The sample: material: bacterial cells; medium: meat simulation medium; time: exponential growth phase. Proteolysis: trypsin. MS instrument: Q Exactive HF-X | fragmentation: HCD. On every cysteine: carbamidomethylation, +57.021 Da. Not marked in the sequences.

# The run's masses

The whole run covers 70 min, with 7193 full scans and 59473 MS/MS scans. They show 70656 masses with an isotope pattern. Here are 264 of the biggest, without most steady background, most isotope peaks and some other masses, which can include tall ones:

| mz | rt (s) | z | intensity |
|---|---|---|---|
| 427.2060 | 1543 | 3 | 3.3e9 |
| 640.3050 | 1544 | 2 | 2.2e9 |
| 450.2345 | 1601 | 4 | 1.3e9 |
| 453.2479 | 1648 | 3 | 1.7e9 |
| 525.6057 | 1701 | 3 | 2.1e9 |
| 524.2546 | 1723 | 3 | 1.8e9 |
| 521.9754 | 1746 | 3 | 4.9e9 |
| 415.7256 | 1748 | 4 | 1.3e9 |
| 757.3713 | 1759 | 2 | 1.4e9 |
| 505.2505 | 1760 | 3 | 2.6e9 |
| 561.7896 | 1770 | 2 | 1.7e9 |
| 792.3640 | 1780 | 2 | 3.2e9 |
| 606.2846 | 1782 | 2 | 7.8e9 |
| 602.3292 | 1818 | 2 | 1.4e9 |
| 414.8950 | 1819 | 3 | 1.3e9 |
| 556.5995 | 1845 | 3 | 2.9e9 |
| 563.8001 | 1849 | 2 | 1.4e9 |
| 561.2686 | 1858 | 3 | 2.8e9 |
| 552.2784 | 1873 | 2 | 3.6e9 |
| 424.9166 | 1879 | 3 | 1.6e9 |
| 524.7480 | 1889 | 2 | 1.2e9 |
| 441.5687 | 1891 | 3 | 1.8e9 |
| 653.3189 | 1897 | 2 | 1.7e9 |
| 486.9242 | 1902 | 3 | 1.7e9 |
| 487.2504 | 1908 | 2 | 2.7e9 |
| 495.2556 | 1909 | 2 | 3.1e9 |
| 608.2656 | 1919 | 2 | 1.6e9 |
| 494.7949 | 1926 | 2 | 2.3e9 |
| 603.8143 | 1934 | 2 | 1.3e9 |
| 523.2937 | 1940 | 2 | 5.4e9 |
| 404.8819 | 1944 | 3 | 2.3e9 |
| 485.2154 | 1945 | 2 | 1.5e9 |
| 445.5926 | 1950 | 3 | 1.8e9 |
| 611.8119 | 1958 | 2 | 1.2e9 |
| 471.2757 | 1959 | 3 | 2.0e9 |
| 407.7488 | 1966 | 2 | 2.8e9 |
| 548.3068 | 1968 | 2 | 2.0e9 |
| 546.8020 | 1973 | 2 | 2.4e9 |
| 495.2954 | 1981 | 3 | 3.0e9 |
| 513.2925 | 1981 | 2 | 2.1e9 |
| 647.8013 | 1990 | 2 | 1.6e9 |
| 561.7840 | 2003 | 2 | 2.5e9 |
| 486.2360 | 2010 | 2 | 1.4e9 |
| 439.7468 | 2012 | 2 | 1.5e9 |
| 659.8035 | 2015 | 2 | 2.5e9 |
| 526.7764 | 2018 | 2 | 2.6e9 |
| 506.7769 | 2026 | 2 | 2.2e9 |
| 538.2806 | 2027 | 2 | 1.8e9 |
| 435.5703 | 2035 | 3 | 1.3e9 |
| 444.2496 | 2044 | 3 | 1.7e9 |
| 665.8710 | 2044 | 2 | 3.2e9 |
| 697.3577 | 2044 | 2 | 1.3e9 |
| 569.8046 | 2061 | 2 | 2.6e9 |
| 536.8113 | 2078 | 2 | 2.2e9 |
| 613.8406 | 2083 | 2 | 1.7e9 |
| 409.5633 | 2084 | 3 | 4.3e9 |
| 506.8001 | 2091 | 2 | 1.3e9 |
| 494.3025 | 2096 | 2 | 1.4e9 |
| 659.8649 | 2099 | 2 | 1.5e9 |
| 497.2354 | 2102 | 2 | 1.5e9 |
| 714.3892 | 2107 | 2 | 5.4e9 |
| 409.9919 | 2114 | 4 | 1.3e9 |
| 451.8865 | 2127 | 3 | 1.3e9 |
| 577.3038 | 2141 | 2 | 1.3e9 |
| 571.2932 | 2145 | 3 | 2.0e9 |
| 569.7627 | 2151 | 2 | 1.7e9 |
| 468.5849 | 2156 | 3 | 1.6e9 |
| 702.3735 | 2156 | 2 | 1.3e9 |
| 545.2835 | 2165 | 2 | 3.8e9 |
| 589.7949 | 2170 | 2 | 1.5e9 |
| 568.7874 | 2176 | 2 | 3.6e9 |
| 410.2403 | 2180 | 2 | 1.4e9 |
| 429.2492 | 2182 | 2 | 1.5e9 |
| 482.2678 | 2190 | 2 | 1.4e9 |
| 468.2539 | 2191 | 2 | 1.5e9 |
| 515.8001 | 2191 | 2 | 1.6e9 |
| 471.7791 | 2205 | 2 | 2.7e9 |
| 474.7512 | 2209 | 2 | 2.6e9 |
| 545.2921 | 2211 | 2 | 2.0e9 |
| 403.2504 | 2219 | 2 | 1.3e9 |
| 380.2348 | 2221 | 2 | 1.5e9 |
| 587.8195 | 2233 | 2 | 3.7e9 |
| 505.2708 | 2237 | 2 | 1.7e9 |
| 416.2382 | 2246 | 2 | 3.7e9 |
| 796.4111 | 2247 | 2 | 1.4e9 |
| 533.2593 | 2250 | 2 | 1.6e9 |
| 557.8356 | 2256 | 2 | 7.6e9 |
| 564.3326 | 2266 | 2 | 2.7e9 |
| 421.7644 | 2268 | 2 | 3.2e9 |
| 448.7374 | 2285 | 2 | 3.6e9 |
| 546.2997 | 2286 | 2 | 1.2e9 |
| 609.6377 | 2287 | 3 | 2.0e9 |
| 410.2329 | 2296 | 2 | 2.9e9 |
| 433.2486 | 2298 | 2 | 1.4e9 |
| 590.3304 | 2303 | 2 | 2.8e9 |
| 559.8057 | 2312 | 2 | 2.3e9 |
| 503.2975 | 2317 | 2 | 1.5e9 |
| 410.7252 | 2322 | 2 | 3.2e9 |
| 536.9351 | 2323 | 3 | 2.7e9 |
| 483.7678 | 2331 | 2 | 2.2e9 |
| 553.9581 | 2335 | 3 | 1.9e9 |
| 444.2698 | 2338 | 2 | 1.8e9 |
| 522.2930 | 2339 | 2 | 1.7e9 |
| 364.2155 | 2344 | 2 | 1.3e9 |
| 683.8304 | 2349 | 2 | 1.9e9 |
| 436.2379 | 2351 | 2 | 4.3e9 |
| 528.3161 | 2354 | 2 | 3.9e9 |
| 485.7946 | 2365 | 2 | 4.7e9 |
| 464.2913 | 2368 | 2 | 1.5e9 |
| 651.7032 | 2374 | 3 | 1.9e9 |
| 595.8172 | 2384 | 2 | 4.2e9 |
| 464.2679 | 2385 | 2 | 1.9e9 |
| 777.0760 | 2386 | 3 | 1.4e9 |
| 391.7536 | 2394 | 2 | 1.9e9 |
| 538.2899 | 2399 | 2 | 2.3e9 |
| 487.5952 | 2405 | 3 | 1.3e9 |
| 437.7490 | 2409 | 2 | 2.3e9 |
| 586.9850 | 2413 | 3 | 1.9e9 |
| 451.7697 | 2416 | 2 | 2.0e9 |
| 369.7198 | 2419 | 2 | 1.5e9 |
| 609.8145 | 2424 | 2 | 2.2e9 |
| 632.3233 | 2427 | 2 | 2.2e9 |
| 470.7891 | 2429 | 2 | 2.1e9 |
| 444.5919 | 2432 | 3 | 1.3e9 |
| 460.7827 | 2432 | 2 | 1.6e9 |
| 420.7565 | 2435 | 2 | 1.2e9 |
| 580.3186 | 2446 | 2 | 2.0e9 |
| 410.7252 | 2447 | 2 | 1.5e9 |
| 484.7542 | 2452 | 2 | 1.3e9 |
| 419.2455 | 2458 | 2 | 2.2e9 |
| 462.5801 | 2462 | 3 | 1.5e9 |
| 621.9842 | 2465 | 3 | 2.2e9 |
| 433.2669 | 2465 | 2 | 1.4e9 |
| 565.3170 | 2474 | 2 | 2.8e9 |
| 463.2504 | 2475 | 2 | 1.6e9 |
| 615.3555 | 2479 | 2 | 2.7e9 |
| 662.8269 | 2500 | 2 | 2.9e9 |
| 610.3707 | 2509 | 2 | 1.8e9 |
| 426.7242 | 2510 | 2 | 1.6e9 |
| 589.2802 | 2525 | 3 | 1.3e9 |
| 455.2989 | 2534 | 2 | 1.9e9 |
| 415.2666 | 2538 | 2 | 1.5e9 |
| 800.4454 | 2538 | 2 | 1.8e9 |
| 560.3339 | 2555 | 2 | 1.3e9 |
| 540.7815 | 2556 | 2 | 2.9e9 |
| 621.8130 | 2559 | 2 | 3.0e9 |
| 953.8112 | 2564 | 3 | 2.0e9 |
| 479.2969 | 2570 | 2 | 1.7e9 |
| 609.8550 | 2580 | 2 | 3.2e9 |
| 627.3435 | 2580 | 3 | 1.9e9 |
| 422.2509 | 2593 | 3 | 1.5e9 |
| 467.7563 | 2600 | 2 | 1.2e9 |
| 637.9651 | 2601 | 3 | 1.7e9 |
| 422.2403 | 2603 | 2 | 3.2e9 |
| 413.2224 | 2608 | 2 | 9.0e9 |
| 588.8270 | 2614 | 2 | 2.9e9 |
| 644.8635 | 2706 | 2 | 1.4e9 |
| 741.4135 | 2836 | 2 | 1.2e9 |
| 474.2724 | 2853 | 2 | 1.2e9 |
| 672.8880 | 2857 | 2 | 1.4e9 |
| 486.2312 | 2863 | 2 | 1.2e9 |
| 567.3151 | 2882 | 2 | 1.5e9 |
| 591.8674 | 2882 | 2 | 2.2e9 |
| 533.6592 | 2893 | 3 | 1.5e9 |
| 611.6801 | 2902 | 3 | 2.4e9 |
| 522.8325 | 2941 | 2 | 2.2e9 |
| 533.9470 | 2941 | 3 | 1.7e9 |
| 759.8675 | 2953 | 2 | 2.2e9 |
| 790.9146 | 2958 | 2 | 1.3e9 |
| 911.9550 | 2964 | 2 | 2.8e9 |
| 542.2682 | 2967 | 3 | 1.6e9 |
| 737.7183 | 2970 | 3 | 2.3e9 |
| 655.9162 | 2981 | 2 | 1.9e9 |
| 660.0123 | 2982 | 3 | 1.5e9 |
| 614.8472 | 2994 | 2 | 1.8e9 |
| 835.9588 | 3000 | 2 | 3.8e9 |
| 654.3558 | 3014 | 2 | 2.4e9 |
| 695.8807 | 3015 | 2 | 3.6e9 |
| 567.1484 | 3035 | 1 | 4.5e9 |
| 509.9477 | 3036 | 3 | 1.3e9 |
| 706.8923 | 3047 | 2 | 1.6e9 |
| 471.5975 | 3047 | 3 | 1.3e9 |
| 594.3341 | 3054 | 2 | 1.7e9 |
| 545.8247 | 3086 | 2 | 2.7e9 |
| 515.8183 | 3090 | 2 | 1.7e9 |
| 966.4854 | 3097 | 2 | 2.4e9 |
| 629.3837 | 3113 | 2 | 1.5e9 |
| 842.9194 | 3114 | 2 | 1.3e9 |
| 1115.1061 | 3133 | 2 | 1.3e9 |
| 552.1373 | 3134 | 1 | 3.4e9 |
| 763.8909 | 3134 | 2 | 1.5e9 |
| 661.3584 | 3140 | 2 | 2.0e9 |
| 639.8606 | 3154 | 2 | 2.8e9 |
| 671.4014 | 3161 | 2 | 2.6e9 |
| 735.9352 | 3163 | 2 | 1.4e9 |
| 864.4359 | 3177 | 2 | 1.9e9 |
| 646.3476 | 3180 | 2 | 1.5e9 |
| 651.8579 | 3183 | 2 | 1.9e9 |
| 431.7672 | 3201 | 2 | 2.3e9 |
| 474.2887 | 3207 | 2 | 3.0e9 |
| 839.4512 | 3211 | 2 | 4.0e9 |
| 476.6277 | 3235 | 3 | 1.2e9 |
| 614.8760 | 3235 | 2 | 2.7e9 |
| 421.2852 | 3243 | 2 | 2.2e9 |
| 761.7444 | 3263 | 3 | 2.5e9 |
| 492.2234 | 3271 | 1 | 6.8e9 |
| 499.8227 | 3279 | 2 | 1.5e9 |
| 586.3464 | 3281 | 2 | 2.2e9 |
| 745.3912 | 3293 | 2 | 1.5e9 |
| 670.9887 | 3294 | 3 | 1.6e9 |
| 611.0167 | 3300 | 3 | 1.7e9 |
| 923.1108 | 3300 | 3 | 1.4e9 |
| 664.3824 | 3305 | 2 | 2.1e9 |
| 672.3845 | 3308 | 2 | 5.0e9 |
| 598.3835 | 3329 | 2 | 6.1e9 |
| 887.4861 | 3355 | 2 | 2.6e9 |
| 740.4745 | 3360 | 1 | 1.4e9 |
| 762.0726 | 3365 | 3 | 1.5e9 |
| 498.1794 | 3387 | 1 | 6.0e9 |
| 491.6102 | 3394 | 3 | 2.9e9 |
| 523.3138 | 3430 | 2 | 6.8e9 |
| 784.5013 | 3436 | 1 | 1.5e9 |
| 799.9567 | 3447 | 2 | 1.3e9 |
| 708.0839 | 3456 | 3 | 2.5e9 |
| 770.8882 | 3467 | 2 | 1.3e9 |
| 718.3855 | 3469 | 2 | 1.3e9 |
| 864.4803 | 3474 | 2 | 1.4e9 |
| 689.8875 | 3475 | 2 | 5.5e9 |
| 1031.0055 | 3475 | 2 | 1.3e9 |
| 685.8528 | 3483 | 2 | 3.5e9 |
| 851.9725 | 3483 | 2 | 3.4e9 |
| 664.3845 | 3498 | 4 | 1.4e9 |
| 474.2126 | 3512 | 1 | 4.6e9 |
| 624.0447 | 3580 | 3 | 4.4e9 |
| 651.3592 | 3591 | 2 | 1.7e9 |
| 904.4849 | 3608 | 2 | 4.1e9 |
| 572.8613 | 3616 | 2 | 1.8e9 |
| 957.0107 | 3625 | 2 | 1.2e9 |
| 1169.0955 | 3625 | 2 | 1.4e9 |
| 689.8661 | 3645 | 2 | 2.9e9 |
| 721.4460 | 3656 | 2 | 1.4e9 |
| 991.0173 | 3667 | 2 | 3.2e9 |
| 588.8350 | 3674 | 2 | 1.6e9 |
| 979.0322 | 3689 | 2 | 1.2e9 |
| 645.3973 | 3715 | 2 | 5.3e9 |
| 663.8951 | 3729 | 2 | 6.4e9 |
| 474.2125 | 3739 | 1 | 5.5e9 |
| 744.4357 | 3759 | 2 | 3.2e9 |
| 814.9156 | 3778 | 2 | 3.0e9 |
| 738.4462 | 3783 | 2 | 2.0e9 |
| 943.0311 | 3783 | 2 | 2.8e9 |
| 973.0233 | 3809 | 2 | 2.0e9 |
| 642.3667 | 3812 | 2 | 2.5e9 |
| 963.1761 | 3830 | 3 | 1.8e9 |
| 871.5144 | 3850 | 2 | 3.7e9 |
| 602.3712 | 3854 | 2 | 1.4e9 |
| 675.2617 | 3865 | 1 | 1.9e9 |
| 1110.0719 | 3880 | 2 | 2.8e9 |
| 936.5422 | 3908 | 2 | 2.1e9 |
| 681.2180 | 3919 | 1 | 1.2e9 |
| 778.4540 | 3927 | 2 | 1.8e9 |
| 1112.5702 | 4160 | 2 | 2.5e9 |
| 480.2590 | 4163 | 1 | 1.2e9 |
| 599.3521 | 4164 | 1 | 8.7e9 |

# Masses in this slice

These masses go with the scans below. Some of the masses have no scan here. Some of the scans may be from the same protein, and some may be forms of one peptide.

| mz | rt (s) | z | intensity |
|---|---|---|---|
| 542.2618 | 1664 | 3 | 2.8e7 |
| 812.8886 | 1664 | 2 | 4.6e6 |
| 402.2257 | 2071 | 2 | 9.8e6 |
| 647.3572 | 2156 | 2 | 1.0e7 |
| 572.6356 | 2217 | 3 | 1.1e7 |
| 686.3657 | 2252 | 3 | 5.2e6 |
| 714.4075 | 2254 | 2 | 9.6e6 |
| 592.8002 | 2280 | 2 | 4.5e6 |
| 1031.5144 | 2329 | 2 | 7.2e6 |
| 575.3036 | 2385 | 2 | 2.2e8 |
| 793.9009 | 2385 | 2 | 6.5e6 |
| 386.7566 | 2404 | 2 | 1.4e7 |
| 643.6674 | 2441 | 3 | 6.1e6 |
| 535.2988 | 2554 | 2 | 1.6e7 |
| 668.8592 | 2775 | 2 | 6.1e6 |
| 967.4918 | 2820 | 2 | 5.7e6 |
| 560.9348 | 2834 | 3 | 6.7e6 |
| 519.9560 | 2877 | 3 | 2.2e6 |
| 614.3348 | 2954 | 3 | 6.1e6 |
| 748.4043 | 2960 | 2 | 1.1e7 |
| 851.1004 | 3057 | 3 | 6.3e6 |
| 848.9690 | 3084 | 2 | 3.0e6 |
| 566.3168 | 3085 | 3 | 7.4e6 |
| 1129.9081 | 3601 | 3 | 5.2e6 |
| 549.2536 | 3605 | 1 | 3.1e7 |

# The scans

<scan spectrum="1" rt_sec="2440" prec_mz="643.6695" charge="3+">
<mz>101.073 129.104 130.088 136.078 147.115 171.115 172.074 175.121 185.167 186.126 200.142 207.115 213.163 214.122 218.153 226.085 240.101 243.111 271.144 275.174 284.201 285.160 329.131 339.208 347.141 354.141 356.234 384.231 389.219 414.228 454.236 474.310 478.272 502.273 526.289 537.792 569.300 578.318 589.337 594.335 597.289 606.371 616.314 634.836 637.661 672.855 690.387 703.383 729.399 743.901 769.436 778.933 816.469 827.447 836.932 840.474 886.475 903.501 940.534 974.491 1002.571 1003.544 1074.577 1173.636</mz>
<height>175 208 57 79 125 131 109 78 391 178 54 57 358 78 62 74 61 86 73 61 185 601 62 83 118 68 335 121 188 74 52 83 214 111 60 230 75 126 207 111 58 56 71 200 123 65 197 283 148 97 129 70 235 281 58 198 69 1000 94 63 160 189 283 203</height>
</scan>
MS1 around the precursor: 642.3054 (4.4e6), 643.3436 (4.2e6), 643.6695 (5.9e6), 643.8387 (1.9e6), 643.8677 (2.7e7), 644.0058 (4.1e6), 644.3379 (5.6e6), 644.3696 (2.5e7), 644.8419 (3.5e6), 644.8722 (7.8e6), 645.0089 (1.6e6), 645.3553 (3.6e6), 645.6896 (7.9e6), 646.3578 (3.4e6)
Match: QQGEAEIAKGEQELAEAK - 85%
From: ABC transporter permease (CKN69_01445, A0A7Z8G6W0)
What each peak is: 101.073 a1, 129.104 y1-H2O, 130.088 y1-NH3, 147.115 y1, 200.142 y2-H2O, 218.153 y2, 240.101 b2-NH3, 637.661 precursor-H2O^3, 743.901 y14^2, 836.932 y16^2, 974.491 y9, 1173.636 y11
Probably mixed in: VLAYAYKPFSK (2+, m/z 643.87): 213.163 b2, 284.201 b3, 478.272 y4, 606.371 y5, 769.436 y6, 840.474 y7, 1003.544 y8, 1074.577 y9

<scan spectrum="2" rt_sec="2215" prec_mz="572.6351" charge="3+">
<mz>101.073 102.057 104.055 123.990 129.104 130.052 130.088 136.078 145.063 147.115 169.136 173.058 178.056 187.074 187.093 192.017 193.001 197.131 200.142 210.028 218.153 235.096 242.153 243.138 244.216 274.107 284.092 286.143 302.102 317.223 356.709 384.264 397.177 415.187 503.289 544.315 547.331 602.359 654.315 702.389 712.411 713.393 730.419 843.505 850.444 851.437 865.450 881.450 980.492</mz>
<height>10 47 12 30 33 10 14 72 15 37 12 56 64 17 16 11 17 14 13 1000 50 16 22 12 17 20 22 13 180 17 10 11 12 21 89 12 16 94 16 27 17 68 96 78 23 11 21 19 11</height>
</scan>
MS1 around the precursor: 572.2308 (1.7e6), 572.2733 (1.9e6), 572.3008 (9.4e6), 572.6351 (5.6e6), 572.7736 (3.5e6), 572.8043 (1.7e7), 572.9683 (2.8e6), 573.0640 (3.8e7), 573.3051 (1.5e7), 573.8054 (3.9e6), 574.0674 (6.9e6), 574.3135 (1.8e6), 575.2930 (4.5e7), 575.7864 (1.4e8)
Match: KLAAYSTDYENQIAK with an M+1 precursor - 90%
From: ABC transporter permease (CKN69_01445, A0A7Z8G6W0)
What each peak is: 101.073 Q immonium, 102.057 E immonium, 129.104 y1-H2O, 130.088 y1-NH3, 136.078 Y immonium, 147.115 y1, 200.142 y2-H2O, 218.153 y2, 384.264 b4, 547.331 b5, 702.389 y6, 850.444 b8, 865.450 y7, 980.492 y8

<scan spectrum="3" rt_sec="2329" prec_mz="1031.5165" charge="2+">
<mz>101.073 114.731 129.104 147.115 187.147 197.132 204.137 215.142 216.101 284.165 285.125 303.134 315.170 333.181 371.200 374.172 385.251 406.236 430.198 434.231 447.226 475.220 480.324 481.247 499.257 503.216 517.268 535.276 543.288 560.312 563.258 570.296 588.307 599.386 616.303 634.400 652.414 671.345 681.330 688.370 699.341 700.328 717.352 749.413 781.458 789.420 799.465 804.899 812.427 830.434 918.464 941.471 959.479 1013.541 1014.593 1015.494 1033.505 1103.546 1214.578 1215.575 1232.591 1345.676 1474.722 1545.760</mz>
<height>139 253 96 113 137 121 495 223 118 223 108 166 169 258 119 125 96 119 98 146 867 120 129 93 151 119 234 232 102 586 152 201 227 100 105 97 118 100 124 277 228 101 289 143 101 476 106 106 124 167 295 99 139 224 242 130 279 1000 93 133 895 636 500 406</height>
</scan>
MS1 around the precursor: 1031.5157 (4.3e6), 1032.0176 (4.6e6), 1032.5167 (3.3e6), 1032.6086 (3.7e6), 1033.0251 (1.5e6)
Match: LTSSQAELEANETQLNEGK - 99%
From: a variant or close relative of ABC transporter permease (CKN69_01445, A0A7Z8G6W0)
What each peak is: 101.073 Q immonium, 129.104 y1-H2O, 147.115 y1, 187.147 a2, 197.132 b2-H2O, 204.137 y2, 215.142 b2, 216.101 int SQ, 284.165 b3-H2O, 285.125 int SSQ-H2O, 303.134 int SSQ, 315.170 y3-H2O, 333.181 y3, 371.200 b4-H2O, 374.172 int SSQA, 430.198 y4-NH3, 447.226 y4, 499.257 b5-H2O, 517.268 b5, 543.288 y5-NH3, 560.312 y5, 570.296 b6-H2O, 588.307 b6, 671.345 y6-NH3, 688.370 y6, 699.341 b7-H2O, 700.328 b7-NH3, 717.352 b7, 789.420 y7, 812.427 b8-H2O, 830.434 b8, 918.464 y8, 941.471 b9-H2O, 959.479 b9, 1103.546 y10, 1214.578 y11-H2O, 1215.575 y11-NH3, 1232.591 y11, 1345.676 y12, 1474.722 y13, 1545.760 y14

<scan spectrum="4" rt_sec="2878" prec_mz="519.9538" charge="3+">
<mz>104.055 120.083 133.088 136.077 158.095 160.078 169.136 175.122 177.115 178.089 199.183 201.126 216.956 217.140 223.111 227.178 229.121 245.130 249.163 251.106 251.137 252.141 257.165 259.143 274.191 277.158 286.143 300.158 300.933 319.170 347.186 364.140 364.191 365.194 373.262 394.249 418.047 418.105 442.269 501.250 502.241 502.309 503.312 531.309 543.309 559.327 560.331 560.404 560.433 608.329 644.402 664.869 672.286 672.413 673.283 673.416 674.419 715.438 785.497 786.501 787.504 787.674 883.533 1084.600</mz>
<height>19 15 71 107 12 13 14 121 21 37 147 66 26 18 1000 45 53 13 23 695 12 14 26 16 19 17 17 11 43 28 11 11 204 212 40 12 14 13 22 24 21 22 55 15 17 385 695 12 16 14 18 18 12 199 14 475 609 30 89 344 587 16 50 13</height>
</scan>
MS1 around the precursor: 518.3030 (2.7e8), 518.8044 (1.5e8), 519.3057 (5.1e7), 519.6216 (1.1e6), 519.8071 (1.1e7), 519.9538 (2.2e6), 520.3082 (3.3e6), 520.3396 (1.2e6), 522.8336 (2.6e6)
Match: VELMSNPAALMRPK with an M+1 precursor - 75%
From: ABC transporter permease (CKN69_01445, A0A7Z8G6W0), if the peptide is right
What each peak is: 104.055 M immonium, 201.126 a2, 229.121 b2, 442.269 y8^2, 531.309 y4, 608.329 y11^2, 644.402 y5, 664.869 y12^2, 715.438 y6, 883.533 y8, 1084.600 y10

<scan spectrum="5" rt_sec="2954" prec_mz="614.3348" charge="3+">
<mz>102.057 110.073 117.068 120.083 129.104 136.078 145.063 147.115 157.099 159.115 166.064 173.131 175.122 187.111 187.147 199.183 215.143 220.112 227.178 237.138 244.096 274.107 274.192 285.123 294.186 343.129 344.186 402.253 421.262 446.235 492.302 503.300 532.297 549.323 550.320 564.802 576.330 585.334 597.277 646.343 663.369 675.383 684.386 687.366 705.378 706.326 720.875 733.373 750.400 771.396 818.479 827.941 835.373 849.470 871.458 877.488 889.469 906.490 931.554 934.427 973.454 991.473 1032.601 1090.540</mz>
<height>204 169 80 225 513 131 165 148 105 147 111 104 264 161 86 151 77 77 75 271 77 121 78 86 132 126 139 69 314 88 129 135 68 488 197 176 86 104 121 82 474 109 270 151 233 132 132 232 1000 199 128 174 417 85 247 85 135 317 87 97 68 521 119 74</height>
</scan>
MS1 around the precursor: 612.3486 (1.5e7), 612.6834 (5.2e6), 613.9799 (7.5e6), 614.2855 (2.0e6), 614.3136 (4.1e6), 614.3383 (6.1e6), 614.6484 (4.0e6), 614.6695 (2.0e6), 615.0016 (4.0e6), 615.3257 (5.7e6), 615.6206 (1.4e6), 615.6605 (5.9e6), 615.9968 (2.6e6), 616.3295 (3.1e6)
Match: VSLTTEGDKTDLTSVFK - 90%
From: ABC transporter permease (CKN69_01445, A0A7Z8G6W0)
What each peak is: 102.057 E immonium, 120.083 F immonium, 129.104 y1-H2O, 147.115 y1, 159.115 a2, 187.111 b2, 294.186 y2, 720.875 y13^2, 771.396 y14^2, 827.941 y15^2, 871.458 y16^2
Probably mixed in: KWFEDEVGVSNGAFVR (3+, m/z 613.98): 175.122 y1, 274.192 y2, 421.262 y3, 492.302 y4, 549.323 y5, 663.369 y6, 706.326 b5, 750.400 y7, 835.373 b6, 849.470 y8, 906.490 y9, 1090.540 b9

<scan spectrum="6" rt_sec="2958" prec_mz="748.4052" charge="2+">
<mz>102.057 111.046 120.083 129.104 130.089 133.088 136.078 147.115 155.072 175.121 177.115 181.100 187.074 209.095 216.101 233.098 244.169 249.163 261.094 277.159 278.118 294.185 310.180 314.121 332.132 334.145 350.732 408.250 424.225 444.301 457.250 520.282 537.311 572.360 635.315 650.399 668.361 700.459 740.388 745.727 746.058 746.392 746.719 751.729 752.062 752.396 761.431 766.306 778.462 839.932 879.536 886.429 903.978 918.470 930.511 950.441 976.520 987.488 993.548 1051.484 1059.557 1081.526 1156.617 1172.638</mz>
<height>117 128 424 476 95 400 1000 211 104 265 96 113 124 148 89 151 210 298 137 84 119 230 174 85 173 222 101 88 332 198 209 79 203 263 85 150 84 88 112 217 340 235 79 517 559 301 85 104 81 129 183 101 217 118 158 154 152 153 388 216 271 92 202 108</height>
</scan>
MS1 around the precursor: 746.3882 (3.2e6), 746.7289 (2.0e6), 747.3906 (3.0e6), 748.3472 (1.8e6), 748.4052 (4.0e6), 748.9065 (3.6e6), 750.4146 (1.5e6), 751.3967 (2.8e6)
Match: EPLYNTQLLNYK - 99%
From: ABC transporter permease (CKN69_01445, A0A7Z8G6W0)
What each peak is: 102.057 a1, 129.104 y1-H2O, 130.089 y1-NH3, 136.078 Y immonium, 147.115 y1, 209.095 b2-H2O, 310.180 y2, 424.225 y3, 457.250 int NTQL, 520.282 y4-NH3, 537.311 y4, 650.399 y5, 761.431 y6-NH3, 778.462 y6, 976.520 y8-NH3, 993.548 y8, 1156.617 y9

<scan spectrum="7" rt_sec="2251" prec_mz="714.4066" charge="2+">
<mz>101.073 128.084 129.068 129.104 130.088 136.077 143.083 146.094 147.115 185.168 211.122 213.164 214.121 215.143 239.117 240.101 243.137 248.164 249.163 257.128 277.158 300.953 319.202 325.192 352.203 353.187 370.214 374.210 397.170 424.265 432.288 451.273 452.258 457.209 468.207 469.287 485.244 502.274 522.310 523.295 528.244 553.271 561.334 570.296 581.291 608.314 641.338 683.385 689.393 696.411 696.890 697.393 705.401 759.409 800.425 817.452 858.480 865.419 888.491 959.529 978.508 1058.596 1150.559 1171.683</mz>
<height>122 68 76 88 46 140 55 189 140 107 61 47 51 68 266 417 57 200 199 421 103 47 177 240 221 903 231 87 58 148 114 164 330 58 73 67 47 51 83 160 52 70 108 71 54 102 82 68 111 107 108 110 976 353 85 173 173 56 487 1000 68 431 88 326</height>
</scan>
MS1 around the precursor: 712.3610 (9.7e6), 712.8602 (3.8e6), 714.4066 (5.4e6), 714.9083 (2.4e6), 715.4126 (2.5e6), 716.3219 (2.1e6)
Match: [Formyl]-KQLAAAQQELATK - 80%
From: a variant or close relative of ABC transporter permease (CKN69_01445, A0A7Z8G6W0), if the peptide is right
What each peak is: 101.073 Q immonium, 129.104 a1, 130.088 y1-NH3, 143.083 int AA, 147.115 y1, 214.121 int AAA, 215.143 int EL-CO, 243.137 int EL, 248.164 y2, 257.128 int QQ, 319.202 y3, 370.214 b7^2, 432.288 y4, 451.273 b4-H2O, 452.258 b4-NH3, 457.209 int AQQE, 469.287 b4, 522.310 b5-H2O, 523.295 b5-NH3, 561.334 y5, 689.393 y6, 705.401 precursor-H2O^2, 800.425 y7-NH3, 817.452 y7, 888.491 y8, 959.529 y9, 978.508 b9-H2O

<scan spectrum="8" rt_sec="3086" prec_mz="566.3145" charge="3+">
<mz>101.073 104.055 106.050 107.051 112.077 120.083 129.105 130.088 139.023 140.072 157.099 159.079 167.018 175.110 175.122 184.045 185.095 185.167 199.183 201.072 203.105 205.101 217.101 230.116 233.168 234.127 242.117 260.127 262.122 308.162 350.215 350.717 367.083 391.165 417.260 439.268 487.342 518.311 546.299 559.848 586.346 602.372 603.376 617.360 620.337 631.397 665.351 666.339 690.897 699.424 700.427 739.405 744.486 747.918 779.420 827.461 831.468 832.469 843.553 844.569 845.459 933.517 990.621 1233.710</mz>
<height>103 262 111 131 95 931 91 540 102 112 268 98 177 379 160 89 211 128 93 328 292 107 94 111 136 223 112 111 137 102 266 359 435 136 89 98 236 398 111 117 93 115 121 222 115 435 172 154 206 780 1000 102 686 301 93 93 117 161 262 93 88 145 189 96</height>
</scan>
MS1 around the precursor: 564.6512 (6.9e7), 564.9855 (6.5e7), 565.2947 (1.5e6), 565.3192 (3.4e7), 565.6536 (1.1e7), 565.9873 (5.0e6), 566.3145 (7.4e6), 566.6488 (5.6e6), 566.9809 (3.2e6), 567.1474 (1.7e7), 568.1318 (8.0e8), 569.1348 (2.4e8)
Match: TTNFDQFVLLTNRK - 99%
From: ABC transporter permease (CKN69_01445, A0A7Z8G6W0)
What each peak is: 101.073 Q immonium, 120.083 F immonium, 129.105 y1-H2O, 130.088 y1-NH3, 175.110 a2, 185.095 b2-H2O, 203.105 b2, 391.165 int FDQ, 417.260 y3, 518.311 y4, 559.848 y9^2, 617.360 y10^2, 631.397 y5, 690.897 y11^2, 739.405 y12-NH3^2, 744.486 y6, 747.918 y12^2, 843.553 y7, 990.621 y8, 1233.710 y10

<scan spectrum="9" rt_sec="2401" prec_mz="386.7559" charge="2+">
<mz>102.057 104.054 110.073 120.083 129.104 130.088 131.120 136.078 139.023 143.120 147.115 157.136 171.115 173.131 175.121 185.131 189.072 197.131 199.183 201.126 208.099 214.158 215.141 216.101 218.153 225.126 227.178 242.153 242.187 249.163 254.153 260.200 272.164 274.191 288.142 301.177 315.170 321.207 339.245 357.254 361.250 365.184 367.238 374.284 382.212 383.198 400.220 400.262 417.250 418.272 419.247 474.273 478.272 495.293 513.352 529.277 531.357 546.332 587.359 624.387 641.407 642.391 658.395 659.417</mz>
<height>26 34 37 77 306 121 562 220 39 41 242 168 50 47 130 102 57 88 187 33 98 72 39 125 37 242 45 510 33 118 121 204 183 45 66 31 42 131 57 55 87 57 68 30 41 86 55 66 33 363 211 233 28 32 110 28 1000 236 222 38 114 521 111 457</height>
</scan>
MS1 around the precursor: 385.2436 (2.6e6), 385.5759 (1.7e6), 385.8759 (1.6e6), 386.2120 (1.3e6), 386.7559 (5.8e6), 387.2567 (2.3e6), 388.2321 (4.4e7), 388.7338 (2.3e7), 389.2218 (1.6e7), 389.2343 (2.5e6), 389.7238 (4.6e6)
Match: LQIGTLK - 99%
From: ABC transporter permease (CKN69_01445, A0A7Z8G6W0)
What each peak is: 129.104 y1-H2O, 130.088 y1-NH3, 143.120 int IG-CO, 147.115 y1, 171.115 int IG, 197.131 int TL-H2O, 201.126 y4-NH3^2, 214.158 a2, 215.141 int TL, 225.126 b2-NH3, 242.153 b2, 242.187 y2-H2O, 254.153 int IGT-H2O, 260.200 y2, 272.164 int IGT, 321.207 y6-H2O^2, 361.250 y3, 400.262 y4-H2O, 418.272 y4, 531.357 y5, 641.407 y6-H2O, 642.391 y6-NH3, 659.417 y6

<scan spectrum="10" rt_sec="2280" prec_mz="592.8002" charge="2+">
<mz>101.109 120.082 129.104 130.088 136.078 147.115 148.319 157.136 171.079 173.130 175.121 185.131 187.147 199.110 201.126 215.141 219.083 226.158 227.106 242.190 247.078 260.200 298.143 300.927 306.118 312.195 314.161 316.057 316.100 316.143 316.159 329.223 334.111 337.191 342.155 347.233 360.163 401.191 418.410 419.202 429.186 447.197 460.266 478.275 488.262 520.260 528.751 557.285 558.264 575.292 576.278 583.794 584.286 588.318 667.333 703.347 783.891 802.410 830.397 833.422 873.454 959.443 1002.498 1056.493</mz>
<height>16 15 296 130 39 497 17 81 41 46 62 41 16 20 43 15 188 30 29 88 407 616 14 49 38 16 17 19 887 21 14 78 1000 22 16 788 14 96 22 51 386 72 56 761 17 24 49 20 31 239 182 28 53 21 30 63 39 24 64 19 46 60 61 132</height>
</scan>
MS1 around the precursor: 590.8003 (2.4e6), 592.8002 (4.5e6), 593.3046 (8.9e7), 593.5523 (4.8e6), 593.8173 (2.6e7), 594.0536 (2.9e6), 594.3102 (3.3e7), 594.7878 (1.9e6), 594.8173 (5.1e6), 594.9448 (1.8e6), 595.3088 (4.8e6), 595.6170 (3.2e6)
Match: KPEYFVMDR - 90%
From: ABC transporter permease (CKN69_01445, A0A7Z8G6W0)
What each peak is: 101.109 a1, 120.082 F immonium, 136.078 Y immonium, 175.121 y1, 226.158 b2, 337.191 b3-H2O, 520.260 y4, 528.751 y8^2, 583.794 precursor-H2O^2, 584.286 precursor-NH3^2, 667.333 y5, 830.397 y6, 959.443 y7, 1056.493 y8

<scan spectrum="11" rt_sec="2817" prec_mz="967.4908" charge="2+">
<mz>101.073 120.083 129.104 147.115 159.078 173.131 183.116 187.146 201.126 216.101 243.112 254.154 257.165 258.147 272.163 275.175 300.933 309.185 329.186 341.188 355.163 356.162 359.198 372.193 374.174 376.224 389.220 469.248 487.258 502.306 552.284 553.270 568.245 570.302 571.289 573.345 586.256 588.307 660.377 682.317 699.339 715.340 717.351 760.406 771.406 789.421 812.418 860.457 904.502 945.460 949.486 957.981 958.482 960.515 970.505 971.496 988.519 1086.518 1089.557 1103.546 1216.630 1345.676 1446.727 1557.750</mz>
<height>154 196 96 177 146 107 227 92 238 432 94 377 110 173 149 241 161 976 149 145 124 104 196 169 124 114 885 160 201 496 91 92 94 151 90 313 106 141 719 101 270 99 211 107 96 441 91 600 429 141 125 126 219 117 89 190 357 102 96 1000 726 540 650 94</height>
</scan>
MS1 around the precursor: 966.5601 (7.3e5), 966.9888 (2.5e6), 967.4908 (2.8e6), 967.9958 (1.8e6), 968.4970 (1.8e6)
Match: LSASQTELDQAESALNQK with an M+1 precursor - 99%
From: ABC transporter permease (CKN69_01445, A0A7Z8G6W0)
What each peak is: 101.073 Q immonium, 129.104 y1-H2O, 147.115 y1, 159.078 int SA, 173.131 a2, 183.116 b2-H2O, 201.126 b2, 216.101 int SQ, 243.112 int NQ, 254.154 b3-H2O, 257.165 y2-H2O, 258.147 y2-NH3, 272.163 b3, 275.175 y2, 341.188 b4-H2O, 359.198 b4, 372.193 y3-NH3, 374.174 int SASQ, 389.220 y3, 469.248 b5-H2O, 487.258 b5, 502.306 y4, 570.302 b6-H2O, 573.345 y5, 588.307 b6, 660.377 y6, 699.339 b7-H2O, 717.351 b7, 771.406 y7-H2O, 789.421 y7, 812.418 b8-H2O, 860.457 y8, 945.460 b9, 957.981 precursor-H2O^2, 958.482 precursor-NH3^2, 970.505 y9-H2O, 971.496 y9-NH3, 988.519 y9, 1086.518 y10-NH3, 1103.546 y10, 1216.630 y11, 1345.676 y12, 1446.727 y13, 1557.750 y14-NH3

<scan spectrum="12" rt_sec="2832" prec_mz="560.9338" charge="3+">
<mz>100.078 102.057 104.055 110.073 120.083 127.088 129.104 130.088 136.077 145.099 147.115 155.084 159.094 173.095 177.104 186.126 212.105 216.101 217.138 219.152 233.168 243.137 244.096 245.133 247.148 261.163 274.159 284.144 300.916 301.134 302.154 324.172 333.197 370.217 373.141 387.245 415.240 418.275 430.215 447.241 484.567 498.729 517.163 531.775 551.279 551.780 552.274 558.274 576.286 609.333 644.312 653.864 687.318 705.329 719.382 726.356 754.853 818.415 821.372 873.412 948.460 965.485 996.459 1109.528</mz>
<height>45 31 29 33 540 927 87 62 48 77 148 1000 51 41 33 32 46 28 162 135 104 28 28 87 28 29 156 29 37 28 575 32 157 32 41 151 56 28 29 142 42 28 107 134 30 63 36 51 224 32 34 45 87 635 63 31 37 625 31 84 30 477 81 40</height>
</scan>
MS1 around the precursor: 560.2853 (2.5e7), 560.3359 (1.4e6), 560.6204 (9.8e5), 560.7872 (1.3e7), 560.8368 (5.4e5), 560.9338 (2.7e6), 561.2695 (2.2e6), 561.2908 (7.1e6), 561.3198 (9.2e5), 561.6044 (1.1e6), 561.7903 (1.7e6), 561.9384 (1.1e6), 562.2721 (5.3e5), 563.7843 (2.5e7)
Match: ATGPNMIDTADHYFK - 90%
From: ABC transporter permease (CKN69_01445, A0A7Z8G6W0)
What each peak is: 104.055 M immonium, 110.073 H immonium, 120.083 F immonium, 129.104 y1-H2O, 130.088 y1-NH3, 136.077 Y immonium, 145.099 a2, 147.115 y1, 155.084 b2-H2O, 173.095 b2, 212.105 b3-H2O, 484.567 y12^3, 498.729 y8^2, 726.356 y12^2, 754.853 y13^2, 996.459 y8, 1109.528 y9
Probably mixed in: GPFLEENWK (2+, m/z 560.29): 302.154 b3, 333.197 y2, 415.240 b4, 447.241 y3, 576.286 y4, 705.329 y5, 818.415 y6, 965.485 y7

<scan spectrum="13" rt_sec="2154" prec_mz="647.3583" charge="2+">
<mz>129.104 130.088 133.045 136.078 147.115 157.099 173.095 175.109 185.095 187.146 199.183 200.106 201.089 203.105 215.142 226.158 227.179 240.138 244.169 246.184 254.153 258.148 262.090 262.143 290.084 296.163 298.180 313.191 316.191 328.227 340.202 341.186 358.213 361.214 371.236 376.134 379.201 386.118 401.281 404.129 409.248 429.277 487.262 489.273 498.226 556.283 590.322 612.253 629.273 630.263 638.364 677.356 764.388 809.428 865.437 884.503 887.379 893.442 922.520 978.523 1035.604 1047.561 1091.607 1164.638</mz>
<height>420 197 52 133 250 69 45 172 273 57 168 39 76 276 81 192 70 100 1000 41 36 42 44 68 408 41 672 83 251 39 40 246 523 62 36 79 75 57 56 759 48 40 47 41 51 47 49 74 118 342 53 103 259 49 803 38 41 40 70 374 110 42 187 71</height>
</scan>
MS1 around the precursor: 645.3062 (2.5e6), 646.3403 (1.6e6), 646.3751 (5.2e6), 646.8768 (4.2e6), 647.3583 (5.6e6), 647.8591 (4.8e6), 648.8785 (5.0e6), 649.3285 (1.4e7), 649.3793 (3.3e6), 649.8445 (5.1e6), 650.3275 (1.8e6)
Match: TTLITSSTQVDK - 99%
From: ABC transporter permease (CKN69_01445, A0A7Z8G6W0)
What each peak is: 129.104 y1-H2O, 130.088 y1-NH3, 147.115 y1, 175.109 a2, 185.095 b2-H2O, 203.105 b2, 262.143 y2, 298.180 b3-H2O, 316.191 b3, 328.227 int TLI, 361.214 y3, 401.281 a4, 429.277 b4, 489.273 y4, 590.322 y5, 677.356 y6, 764.388 y7, 865.437 y8, 978.523 y9, 1091.607 y10

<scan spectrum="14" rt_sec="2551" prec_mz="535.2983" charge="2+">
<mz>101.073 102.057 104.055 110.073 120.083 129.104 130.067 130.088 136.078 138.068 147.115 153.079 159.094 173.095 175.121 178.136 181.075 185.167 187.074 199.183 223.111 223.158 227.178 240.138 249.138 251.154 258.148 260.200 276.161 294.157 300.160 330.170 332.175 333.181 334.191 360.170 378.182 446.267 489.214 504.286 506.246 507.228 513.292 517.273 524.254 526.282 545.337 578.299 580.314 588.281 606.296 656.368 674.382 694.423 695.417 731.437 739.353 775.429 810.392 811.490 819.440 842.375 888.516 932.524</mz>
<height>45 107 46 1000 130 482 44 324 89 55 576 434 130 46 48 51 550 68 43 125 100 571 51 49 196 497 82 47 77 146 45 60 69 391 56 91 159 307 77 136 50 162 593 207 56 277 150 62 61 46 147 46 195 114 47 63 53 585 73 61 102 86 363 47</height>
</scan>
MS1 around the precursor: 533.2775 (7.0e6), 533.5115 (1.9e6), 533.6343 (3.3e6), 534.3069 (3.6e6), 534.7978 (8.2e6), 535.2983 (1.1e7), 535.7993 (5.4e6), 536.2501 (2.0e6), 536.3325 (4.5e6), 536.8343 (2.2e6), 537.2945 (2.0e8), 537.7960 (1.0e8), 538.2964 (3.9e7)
Match: HIDMIEALK - 99%
From: a variant or close relative of ABC transporter permease (CKN69_01445, A0A7Z8G6W0)
What each peak is: 102.057 E immonium, 104.055 M immonium, 110.073 H immonium, 129.104 y1-H2O, 130.088 y1-NH3, 147.115 y1, 223.158 a2, 251.154 b2, 260.200 y2, 739.353 b6, 810.392 b7, 819.440 y7, 932.524 y8

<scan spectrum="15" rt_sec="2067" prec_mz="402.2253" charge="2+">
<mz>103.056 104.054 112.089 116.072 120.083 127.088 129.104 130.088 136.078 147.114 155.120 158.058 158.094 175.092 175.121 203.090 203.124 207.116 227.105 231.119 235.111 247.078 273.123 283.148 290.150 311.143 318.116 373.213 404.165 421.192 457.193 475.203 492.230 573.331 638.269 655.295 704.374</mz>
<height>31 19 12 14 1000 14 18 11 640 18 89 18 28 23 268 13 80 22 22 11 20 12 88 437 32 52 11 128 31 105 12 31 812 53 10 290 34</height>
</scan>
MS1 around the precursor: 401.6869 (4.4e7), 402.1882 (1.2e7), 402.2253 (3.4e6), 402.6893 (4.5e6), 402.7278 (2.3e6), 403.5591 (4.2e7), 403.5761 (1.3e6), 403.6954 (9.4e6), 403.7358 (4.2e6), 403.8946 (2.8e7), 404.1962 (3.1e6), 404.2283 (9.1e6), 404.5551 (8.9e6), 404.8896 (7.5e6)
Match: VMSLPEK - 90%
From: ABC transporter permease (CKN69_01445, A0A7Z8G6W0)
What each peak is: 104.054 M immonium, 129.104 y1-H2O, 130.088 y1-NH3, 147.114 y1, 203.124 a2, 231.119 b2, 373.213 y3, 573.331 y5, 704.374 y6

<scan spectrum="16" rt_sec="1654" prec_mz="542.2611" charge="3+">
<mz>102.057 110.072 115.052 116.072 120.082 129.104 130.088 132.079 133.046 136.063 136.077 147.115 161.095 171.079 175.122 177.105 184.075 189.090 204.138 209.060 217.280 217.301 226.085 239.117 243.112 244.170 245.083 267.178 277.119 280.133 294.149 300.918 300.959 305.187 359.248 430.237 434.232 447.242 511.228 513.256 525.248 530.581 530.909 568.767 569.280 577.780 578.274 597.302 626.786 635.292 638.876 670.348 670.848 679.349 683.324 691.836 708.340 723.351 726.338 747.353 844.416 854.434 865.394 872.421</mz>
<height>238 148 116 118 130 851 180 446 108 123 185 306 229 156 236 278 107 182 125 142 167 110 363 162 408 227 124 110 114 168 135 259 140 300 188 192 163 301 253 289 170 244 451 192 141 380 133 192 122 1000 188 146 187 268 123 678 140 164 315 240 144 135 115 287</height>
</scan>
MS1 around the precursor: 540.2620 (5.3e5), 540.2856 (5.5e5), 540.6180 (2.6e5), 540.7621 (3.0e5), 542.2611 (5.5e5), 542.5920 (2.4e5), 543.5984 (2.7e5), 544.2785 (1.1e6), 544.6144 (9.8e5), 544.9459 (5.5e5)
Match: NQLDEGNKEYESAK - 99%
From: ABC transporter permease (CKN69_01445, A0A7Z8G6W0)
What each peak is: 102.057 E immonium, 129.104 y1-H2O, 130.088 y1-NH3, 136.077 Y immonium, 147.115 y1, 226.085 b2-NH3, 243.112 b2, 305.187 y3, 434.232 y4, 513.256 y9^2, 568.767 y10-H2O^2, 577.780 y10^2, 597.302 y5, 626.786 y11-NH3^2, 635.292 y11^2, 683.324 y12-NH3^2, 691.836 y12^2, 726.338 y6, 747.353 y13-NH3^2, 854.434 y7

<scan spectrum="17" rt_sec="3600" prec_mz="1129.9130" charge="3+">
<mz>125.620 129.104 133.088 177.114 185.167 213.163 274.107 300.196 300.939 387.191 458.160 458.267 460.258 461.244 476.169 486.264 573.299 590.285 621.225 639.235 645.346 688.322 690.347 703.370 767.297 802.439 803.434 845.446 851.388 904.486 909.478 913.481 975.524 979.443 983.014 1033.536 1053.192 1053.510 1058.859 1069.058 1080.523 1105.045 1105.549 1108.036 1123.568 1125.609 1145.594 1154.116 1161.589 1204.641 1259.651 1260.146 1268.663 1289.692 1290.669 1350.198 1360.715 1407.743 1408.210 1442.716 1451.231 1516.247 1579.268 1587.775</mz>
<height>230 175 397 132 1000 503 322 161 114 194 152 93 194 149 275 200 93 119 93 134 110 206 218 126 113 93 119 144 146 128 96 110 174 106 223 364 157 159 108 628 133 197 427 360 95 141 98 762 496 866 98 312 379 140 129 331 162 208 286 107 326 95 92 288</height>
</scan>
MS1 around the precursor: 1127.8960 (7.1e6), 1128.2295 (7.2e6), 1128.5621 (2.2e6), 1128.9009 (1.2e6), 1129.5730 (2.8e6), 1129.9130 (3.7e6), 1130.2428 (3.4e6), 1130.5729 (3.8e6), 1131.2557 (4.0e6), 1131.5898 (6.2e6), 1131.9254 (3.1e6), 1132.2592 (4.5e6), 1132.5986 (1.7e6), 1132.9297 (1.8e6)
Match: LVSGESDYQTGLATFQSEIAKGEATLTENQAK with an M+1 precursor - 99%
From: ABC transporter permease (CKN69_01445, A0A7Z8G6W0)
What each peak is: 129.104 y1-H2O, 185.167 a2, 213.163 b2, 274.107 int SGE, 300.196 b3, 458.267 a5, 460.258 y4, 486.264 b5, 573.299 b6, 645.346 y12^2, 688.322 b7, 690.347 y6, 803.434 y7, 845.446 y16^2, 851.388 b8, 904.486 y8, 909.478 y17^2, 975.524 y9, 979.443 b9, 983.014 y18^2, 1033.536 y19^2, 1058.859 y30^3, 1069.058 y20^2, 1105.045 b21-NH3^2, 1105.549 b21-NH3^2 M+1, 1123.568 precursor-H2O^3, 1125.609 y21^2, 1145.594 y22-NH3^2, 1154.116 y22^2, 1161.589 y11, 1204.641 y23^2, 1259.651 y24-H2O^2, 1260.146 y24-NH3^2, 1268.663 y24^2, 1289.692 y12, 1350.198 y25^2, 1360.715 y13, 1442.716 y27-NH3^2, 1451.231 y27^2, 1579.268 y30-NH3^2, 1587.775 y30^2

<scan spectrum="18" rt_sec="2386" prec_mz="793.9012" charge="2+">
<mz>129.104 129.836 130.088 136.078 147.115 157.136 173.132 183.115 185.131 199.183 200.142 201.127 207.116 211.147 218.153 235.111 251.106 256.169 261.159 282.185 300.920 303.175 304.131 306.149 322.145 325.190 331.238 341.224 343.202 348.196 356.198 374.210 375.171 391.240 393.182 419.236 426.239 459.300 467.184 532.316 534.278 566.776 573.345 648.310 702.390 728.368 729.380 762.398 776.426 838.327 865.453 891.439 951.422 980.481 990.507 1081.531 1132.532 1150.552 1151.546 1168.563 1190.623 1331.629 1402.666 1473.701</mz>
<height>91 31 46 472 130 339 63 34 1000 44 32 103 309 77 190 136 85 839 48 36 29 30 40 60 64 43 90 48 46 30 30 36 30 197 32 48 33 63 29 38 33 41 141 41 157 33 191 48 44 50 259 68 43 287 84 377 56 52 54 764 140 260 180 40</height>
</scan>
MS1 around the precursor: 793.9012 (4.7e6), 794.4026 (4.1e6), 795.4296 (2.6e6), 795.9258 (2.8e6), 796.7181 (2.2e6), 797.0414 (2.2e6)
Match: LAAYSTDYENQIAK - 99%
From: ABC transporter permease (CKN69_01445, A0A7Z8G6W0)
What each peak is: 129.104 y1-H2O, 130.088 y1-NH3, 136.078 Y immonium, 147.115 y1, 157.136 a2, 185.131 b2, 200.142 y2-H2O, 201.127 y2-NH3, 207.116 int AY-CO, 218.153 y2, 235.111 int AY, 251.106 int YS, 256.169 b3, 304.131 int AYS-H2O, 306.149 int AAY, 322.145 int AYS, 331.238 y3, 356.198 int NQI, 391.240 a4, 393.182 int AAYS, 419.236 b4, 459.300 y4, 467.184 int YSTD, 573.345 y5, 702.390 y6, 865.453 y7, 980.481 y8, 1081.531 y9, 1150.552 y10-H2O, 1151.546 y10-NH3, 1168.563 y10, 1331.629 y11, 1402.666 y12, 1473.701 y13

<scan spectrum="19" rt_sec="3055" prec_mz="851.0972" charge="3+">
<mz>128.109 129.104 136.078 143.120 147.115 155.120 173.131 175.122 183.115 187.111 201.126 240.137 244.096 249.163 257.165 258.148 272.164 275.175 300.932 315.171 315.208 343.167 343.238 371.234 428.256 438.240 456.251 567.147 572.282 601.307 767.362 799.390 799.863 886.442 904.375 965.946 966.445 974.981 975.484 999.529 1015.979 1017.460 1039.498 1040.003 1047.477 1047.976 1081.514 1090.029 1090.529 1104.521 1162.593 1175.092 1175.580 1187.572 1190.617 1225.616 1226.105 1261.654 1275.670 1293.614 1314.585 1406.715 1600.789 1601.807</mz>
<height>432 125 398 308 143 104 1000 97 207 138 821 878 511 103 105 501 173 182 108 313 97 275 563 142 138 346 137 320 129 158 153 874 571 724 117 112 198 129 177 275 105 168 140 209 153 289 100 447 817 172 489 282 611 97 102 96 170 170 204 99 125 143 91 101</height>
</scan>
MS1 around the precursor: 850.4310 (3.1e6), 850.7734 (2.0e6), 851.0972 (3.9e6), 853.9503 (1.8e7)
Match: VTGITENYAGHMIYISPTYYQK with an M+2 precursor - 99%
From: ABC transporter permease (CKN69_01445, A0A7Z8G6W0)
What each peak is: 129.104 y1-H2O, 136.078 Y immonium, 147.115 y1, 173.131 a2, 183.115 b2-H2O, 201.126 b2, 240.137 b3-H2O, 244.096 int EN, 257.165 y2-H2O, 258.148 b3, 272.164 int TGI, 275.175 y2, 343.167 y5-NH3^2, 343.238 a4, 371.234 b4, 438.240 y3, 572.282 b11^2, 601.307 y4, 767.362 b14-NH3^2, 886.442 y7, 974.981 b18^2, 975.484 b18^2 M+1, 999.529 y8, 1039.498 y17^2, 1040.003 y17^2 M+1, 1081.514 y18-NH3^2, 1090.029 y18^2, 1090.529 y18^2 M+1, 1162.593 y9, 1175.092 y20^2, 1225.616 y21^2, 1275.670 y10, 1406.715 y11, 1600.789 y13

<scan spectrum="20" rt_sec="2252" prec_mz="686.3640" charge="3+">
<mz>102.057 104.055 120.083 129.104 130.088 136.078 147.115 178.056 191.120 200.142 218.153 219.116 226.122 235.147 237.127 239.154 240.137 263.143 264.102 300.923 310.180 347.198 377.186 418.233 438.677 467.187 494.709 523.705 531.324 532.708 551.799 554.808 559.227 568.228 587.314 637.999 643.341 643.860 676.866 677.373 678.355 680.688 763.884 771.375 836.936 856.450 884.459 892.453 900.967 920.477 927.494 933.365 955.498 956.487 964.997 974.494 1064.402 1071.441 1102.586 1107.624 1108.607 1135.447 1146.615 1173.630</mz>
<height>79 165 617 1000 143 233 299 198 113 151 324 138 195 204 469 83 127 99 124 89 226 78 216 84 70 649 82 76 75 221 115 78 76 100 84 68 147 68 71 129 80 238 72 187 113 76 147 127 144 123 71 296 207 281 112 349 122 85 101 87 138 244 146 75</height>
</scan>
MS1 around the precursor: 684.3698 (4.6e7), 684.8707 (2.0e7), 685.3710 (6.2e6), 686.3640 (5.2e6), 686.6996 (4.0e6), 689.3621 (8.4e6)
Relative to scan 1, the neutral mass is about 128.08 Da heavier. The peaks in common include scan 1's y1, y2, y9, y11 and y16^2.
Match: KQQGEAEIAKGEQELAEAK - 99%
From: ABC transporter permease (CKN69_01445, A0A7Z8G6W0)
What each peak is: 102.057 E immonium, 120.083 b2-H2O^2, 129.104 y1-H2O, 130.088 y1-NH3, 147.115 y1, 200.142 y2-H2O, 218.153 y2, 239.154 b2-H2O, 240.137 b2-NH3, 347.198 y3, 377.186 b7-H2O^2, 418.233 y4, 531.324 y5, 551.799 y10^2, 587.314 y11^2, 643.341 y6-NH3, 643.860 y12^2, 680.688 precursor-NH3^3, 763.884 b14^2, 771.375 b7, 836.936 y16^2, 884.459 b8, 892.453 y17-NH3^2, 900.967 y17^2, 920.477 b17^2, 955.498 b9, 956.487 y9-H2O, 964.997 y18^2, 974.494 y9, 1102.586 y10, 1173.630 y11

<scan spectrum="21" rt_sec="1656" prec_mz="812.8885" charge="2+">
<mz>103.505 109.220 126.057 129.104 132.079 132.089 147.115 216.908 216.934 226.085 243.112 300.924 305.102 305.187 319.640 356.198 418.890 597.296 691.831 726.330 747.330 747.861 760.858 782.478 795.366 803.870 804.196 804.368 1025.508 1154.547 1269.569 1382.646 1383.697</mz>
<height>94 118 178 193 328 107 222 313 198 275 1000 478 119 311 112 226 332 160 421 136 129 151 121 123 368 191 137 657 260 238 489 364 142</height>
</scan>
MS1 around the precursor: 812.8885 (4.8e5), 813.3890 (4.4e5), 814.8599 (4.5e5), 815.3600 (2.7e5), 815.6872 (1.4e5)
Same neutral mass as scan 16, in a different charge state and at about the same time. The peaks in common include scan 16's b2, y1, y3, y5, y6 and y12^2.
Match: NQLDEGNKEYESAK - 99%
From: ABC transporter permease (CKN69_01445, A0A7Z8G6W0)
What each peak is: 129.104 y1-H2O, 147.115 y1, 226.085 b2-NH3, 243.112 b2, 305.187 y3, 356.198 b3, 597.296 y5, 691.831 y12^2, 726.330 y6, 803.870 precursor-H2O^2, 804.368 precursor-NH3^2, 1025.508 y9, 1154.547 y10, 1269.569 y11, 1382.646 y12

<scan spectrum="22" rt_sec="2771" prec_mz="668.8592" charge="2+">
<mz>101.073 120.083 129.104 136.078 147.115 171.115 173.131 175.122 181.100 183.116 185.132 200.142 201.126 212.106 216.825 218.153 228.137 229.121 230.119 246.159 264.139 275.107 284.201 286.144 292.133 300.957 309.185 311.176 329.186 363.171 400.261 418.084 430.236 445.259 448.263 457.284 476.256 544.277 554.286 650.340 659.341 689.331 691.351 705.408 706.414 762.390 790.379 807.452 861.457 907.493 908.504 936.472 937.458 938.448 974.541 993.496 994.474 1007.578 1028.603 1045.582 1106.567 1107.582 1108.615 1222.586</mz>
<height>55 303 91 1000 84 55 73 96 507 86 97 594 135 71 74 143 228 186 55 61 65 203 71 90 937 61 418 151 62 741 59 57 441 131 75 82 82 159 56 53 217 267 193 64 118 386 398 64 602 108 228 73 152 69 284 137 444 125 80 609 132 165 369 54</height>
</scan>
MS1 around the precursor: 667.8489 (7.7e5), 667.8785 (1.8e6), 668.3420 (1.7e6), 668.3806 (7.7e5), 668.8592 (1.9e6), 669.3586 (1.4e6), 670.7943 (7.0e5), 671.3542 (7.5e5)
Match: YQAIVAFNPDAK - 99%
From: ABC transporter permease (CKN69_01445, A0A7Z8G6W0)
What each peak is: 101.073 Q immonium, 120.083 F immonium, 129.104 y1-H2O, 136.078 Y immonium, 147.115 y1, 171.115 int VA, 185.132 int AI, 200.142 y2-H2O, 201.126 y2-NH3, 212.106 int NP, 218.153 y2, 264.139 a2, 275.107 b2-NH3, 284.201 int AIV, 292.133 b2, 363.171 b3, 430.236 y4, 448.263 a4, 476.256 b4, 544.277 y5, 691.351 y6, 762.390 y7, 861.457 y8, 974.541 y9, 1045.582 y10
Probably mixed in: LDLGFTGQEEAR (2+, m/z 668.34): 175.122 y1, 229.121 b2, 246.159 y2, 689.331 y6, 790.379 y7, 994.474 y9, 1222.586 y11

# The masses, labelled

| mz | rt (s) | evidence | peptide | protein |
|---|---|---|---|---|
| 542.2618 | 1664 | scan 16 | NQLDEGNKEYESAK | ABC transporter permease (A0A7Z8G6W0) |
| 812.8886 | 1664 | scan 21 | NQLDEGNKEYESAK | ABC transporter permease (A0A7Z8G6W0) |
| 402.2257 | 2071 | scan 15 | VMSLPEK | ABC transporter permease (A0A7Z8G6W0) |
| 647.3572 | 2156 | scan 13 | TTLITSSTQVDK | ABC transporter permease (A0A7Z8G6W0) |
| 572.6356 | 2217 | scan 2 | KLAAYSTDYENQIAK with an M+1 precursor | ABC transporter permease (A0A7Z8G6W0) |
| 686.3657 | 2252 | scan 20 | KQQGEAEIAKGEQELAEAK | ABC transporter permease (A0A7Z8G6W0) |
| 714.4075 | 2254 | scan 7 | [Formyl]-KQLAAAQQELATK (uncertain) | a variant or close relative of ABC transporter permease (A0A7Z8G6W0), if the peptide is right |
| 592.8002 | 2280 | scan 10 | KPEYFVMDR | ABC transporter permease (A0A7Z8G6W0) |
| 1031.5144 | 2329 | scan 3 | LTSSQAELEANETQLNEGK | a variant or close relative of ABC transporter permease (A0A7Z8G6W0) |
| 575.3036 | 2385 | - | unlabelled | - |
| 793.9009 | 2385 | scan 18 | LAAYSTDYENQIAK | ABC transporter permease (A0A7Z8G6W0) |
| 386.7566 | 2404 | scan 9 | LQIGTLK | ABC transporter permease (A0A7Z8G6W0) |
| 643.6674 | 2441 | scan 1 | QQGEAEIAKGEQELAEAK | ABC transporter permease (A0A7Z8G6W0) |
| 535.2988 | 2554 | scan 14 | HIDMIEALK | a variant or close relative of ABC transporter permease (A0A7Z8G6W0) |
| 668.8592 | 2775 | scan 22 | YQAIVAFNPDAK | ABC transporter permease (A0A7Z8G6W0) |
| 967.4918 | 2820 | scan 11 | LSASQTELDQAESALNQK with an M+1 precursor | ABC transporter permease (A0A7Z8G6W0) |
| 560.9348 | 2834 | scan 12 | ATGPNMIDTADHYFK | ABC transporter permease (A0A7Z8G6W0) |
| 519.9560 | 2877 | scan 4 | VELMSNPAALMRPK with an M+1 precursor (uncertain) | ABC transporter permease (A0A7Z8G6W0), if the peptide is right |
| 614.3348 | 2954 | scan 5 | VSLTTEGDKTDLTSVFK | ABC transporter permease (A0A7Z8G6W0) |
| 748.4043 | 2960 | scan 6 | EPLYNTQLLNYK | ABC transporter permease (A0A7Z8G6W0) |
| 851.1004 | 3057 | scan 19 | VTGITENYAGHMIYISPTYYQK with an M+2 precursor | ABC transporter permease (A0A7Z8G6W0) |
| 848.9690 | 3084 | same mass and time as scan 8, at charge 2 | TTNFDQFVLLTNRK | ABC transporter permease (A0A7Z8G6W0) |
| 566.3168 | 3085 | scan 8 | TTNFDQFVLLTNRK | ABC transporter permease (A0A7Z8G6W0) |
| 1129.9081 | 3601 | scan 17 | LVSGESDYQTGLATFQSEIAKGEATLTENQAK with an M+1 precursor | ABC transporter permease (A0A7Z8G6W0) |
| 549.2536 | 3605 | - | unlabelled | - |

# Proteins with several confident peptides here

- Scans 1, 2, 3, 5, 6, 8, 9, 10, 11, 12, 13, 14, 15, 16, 17, 18, 19, 20, 21 and 22: 19 peptides of ABC transporter permease (CKN69_01445, A0A7Z8G6W0) or of its close relatives. Scans 4 and 7 may belong here too.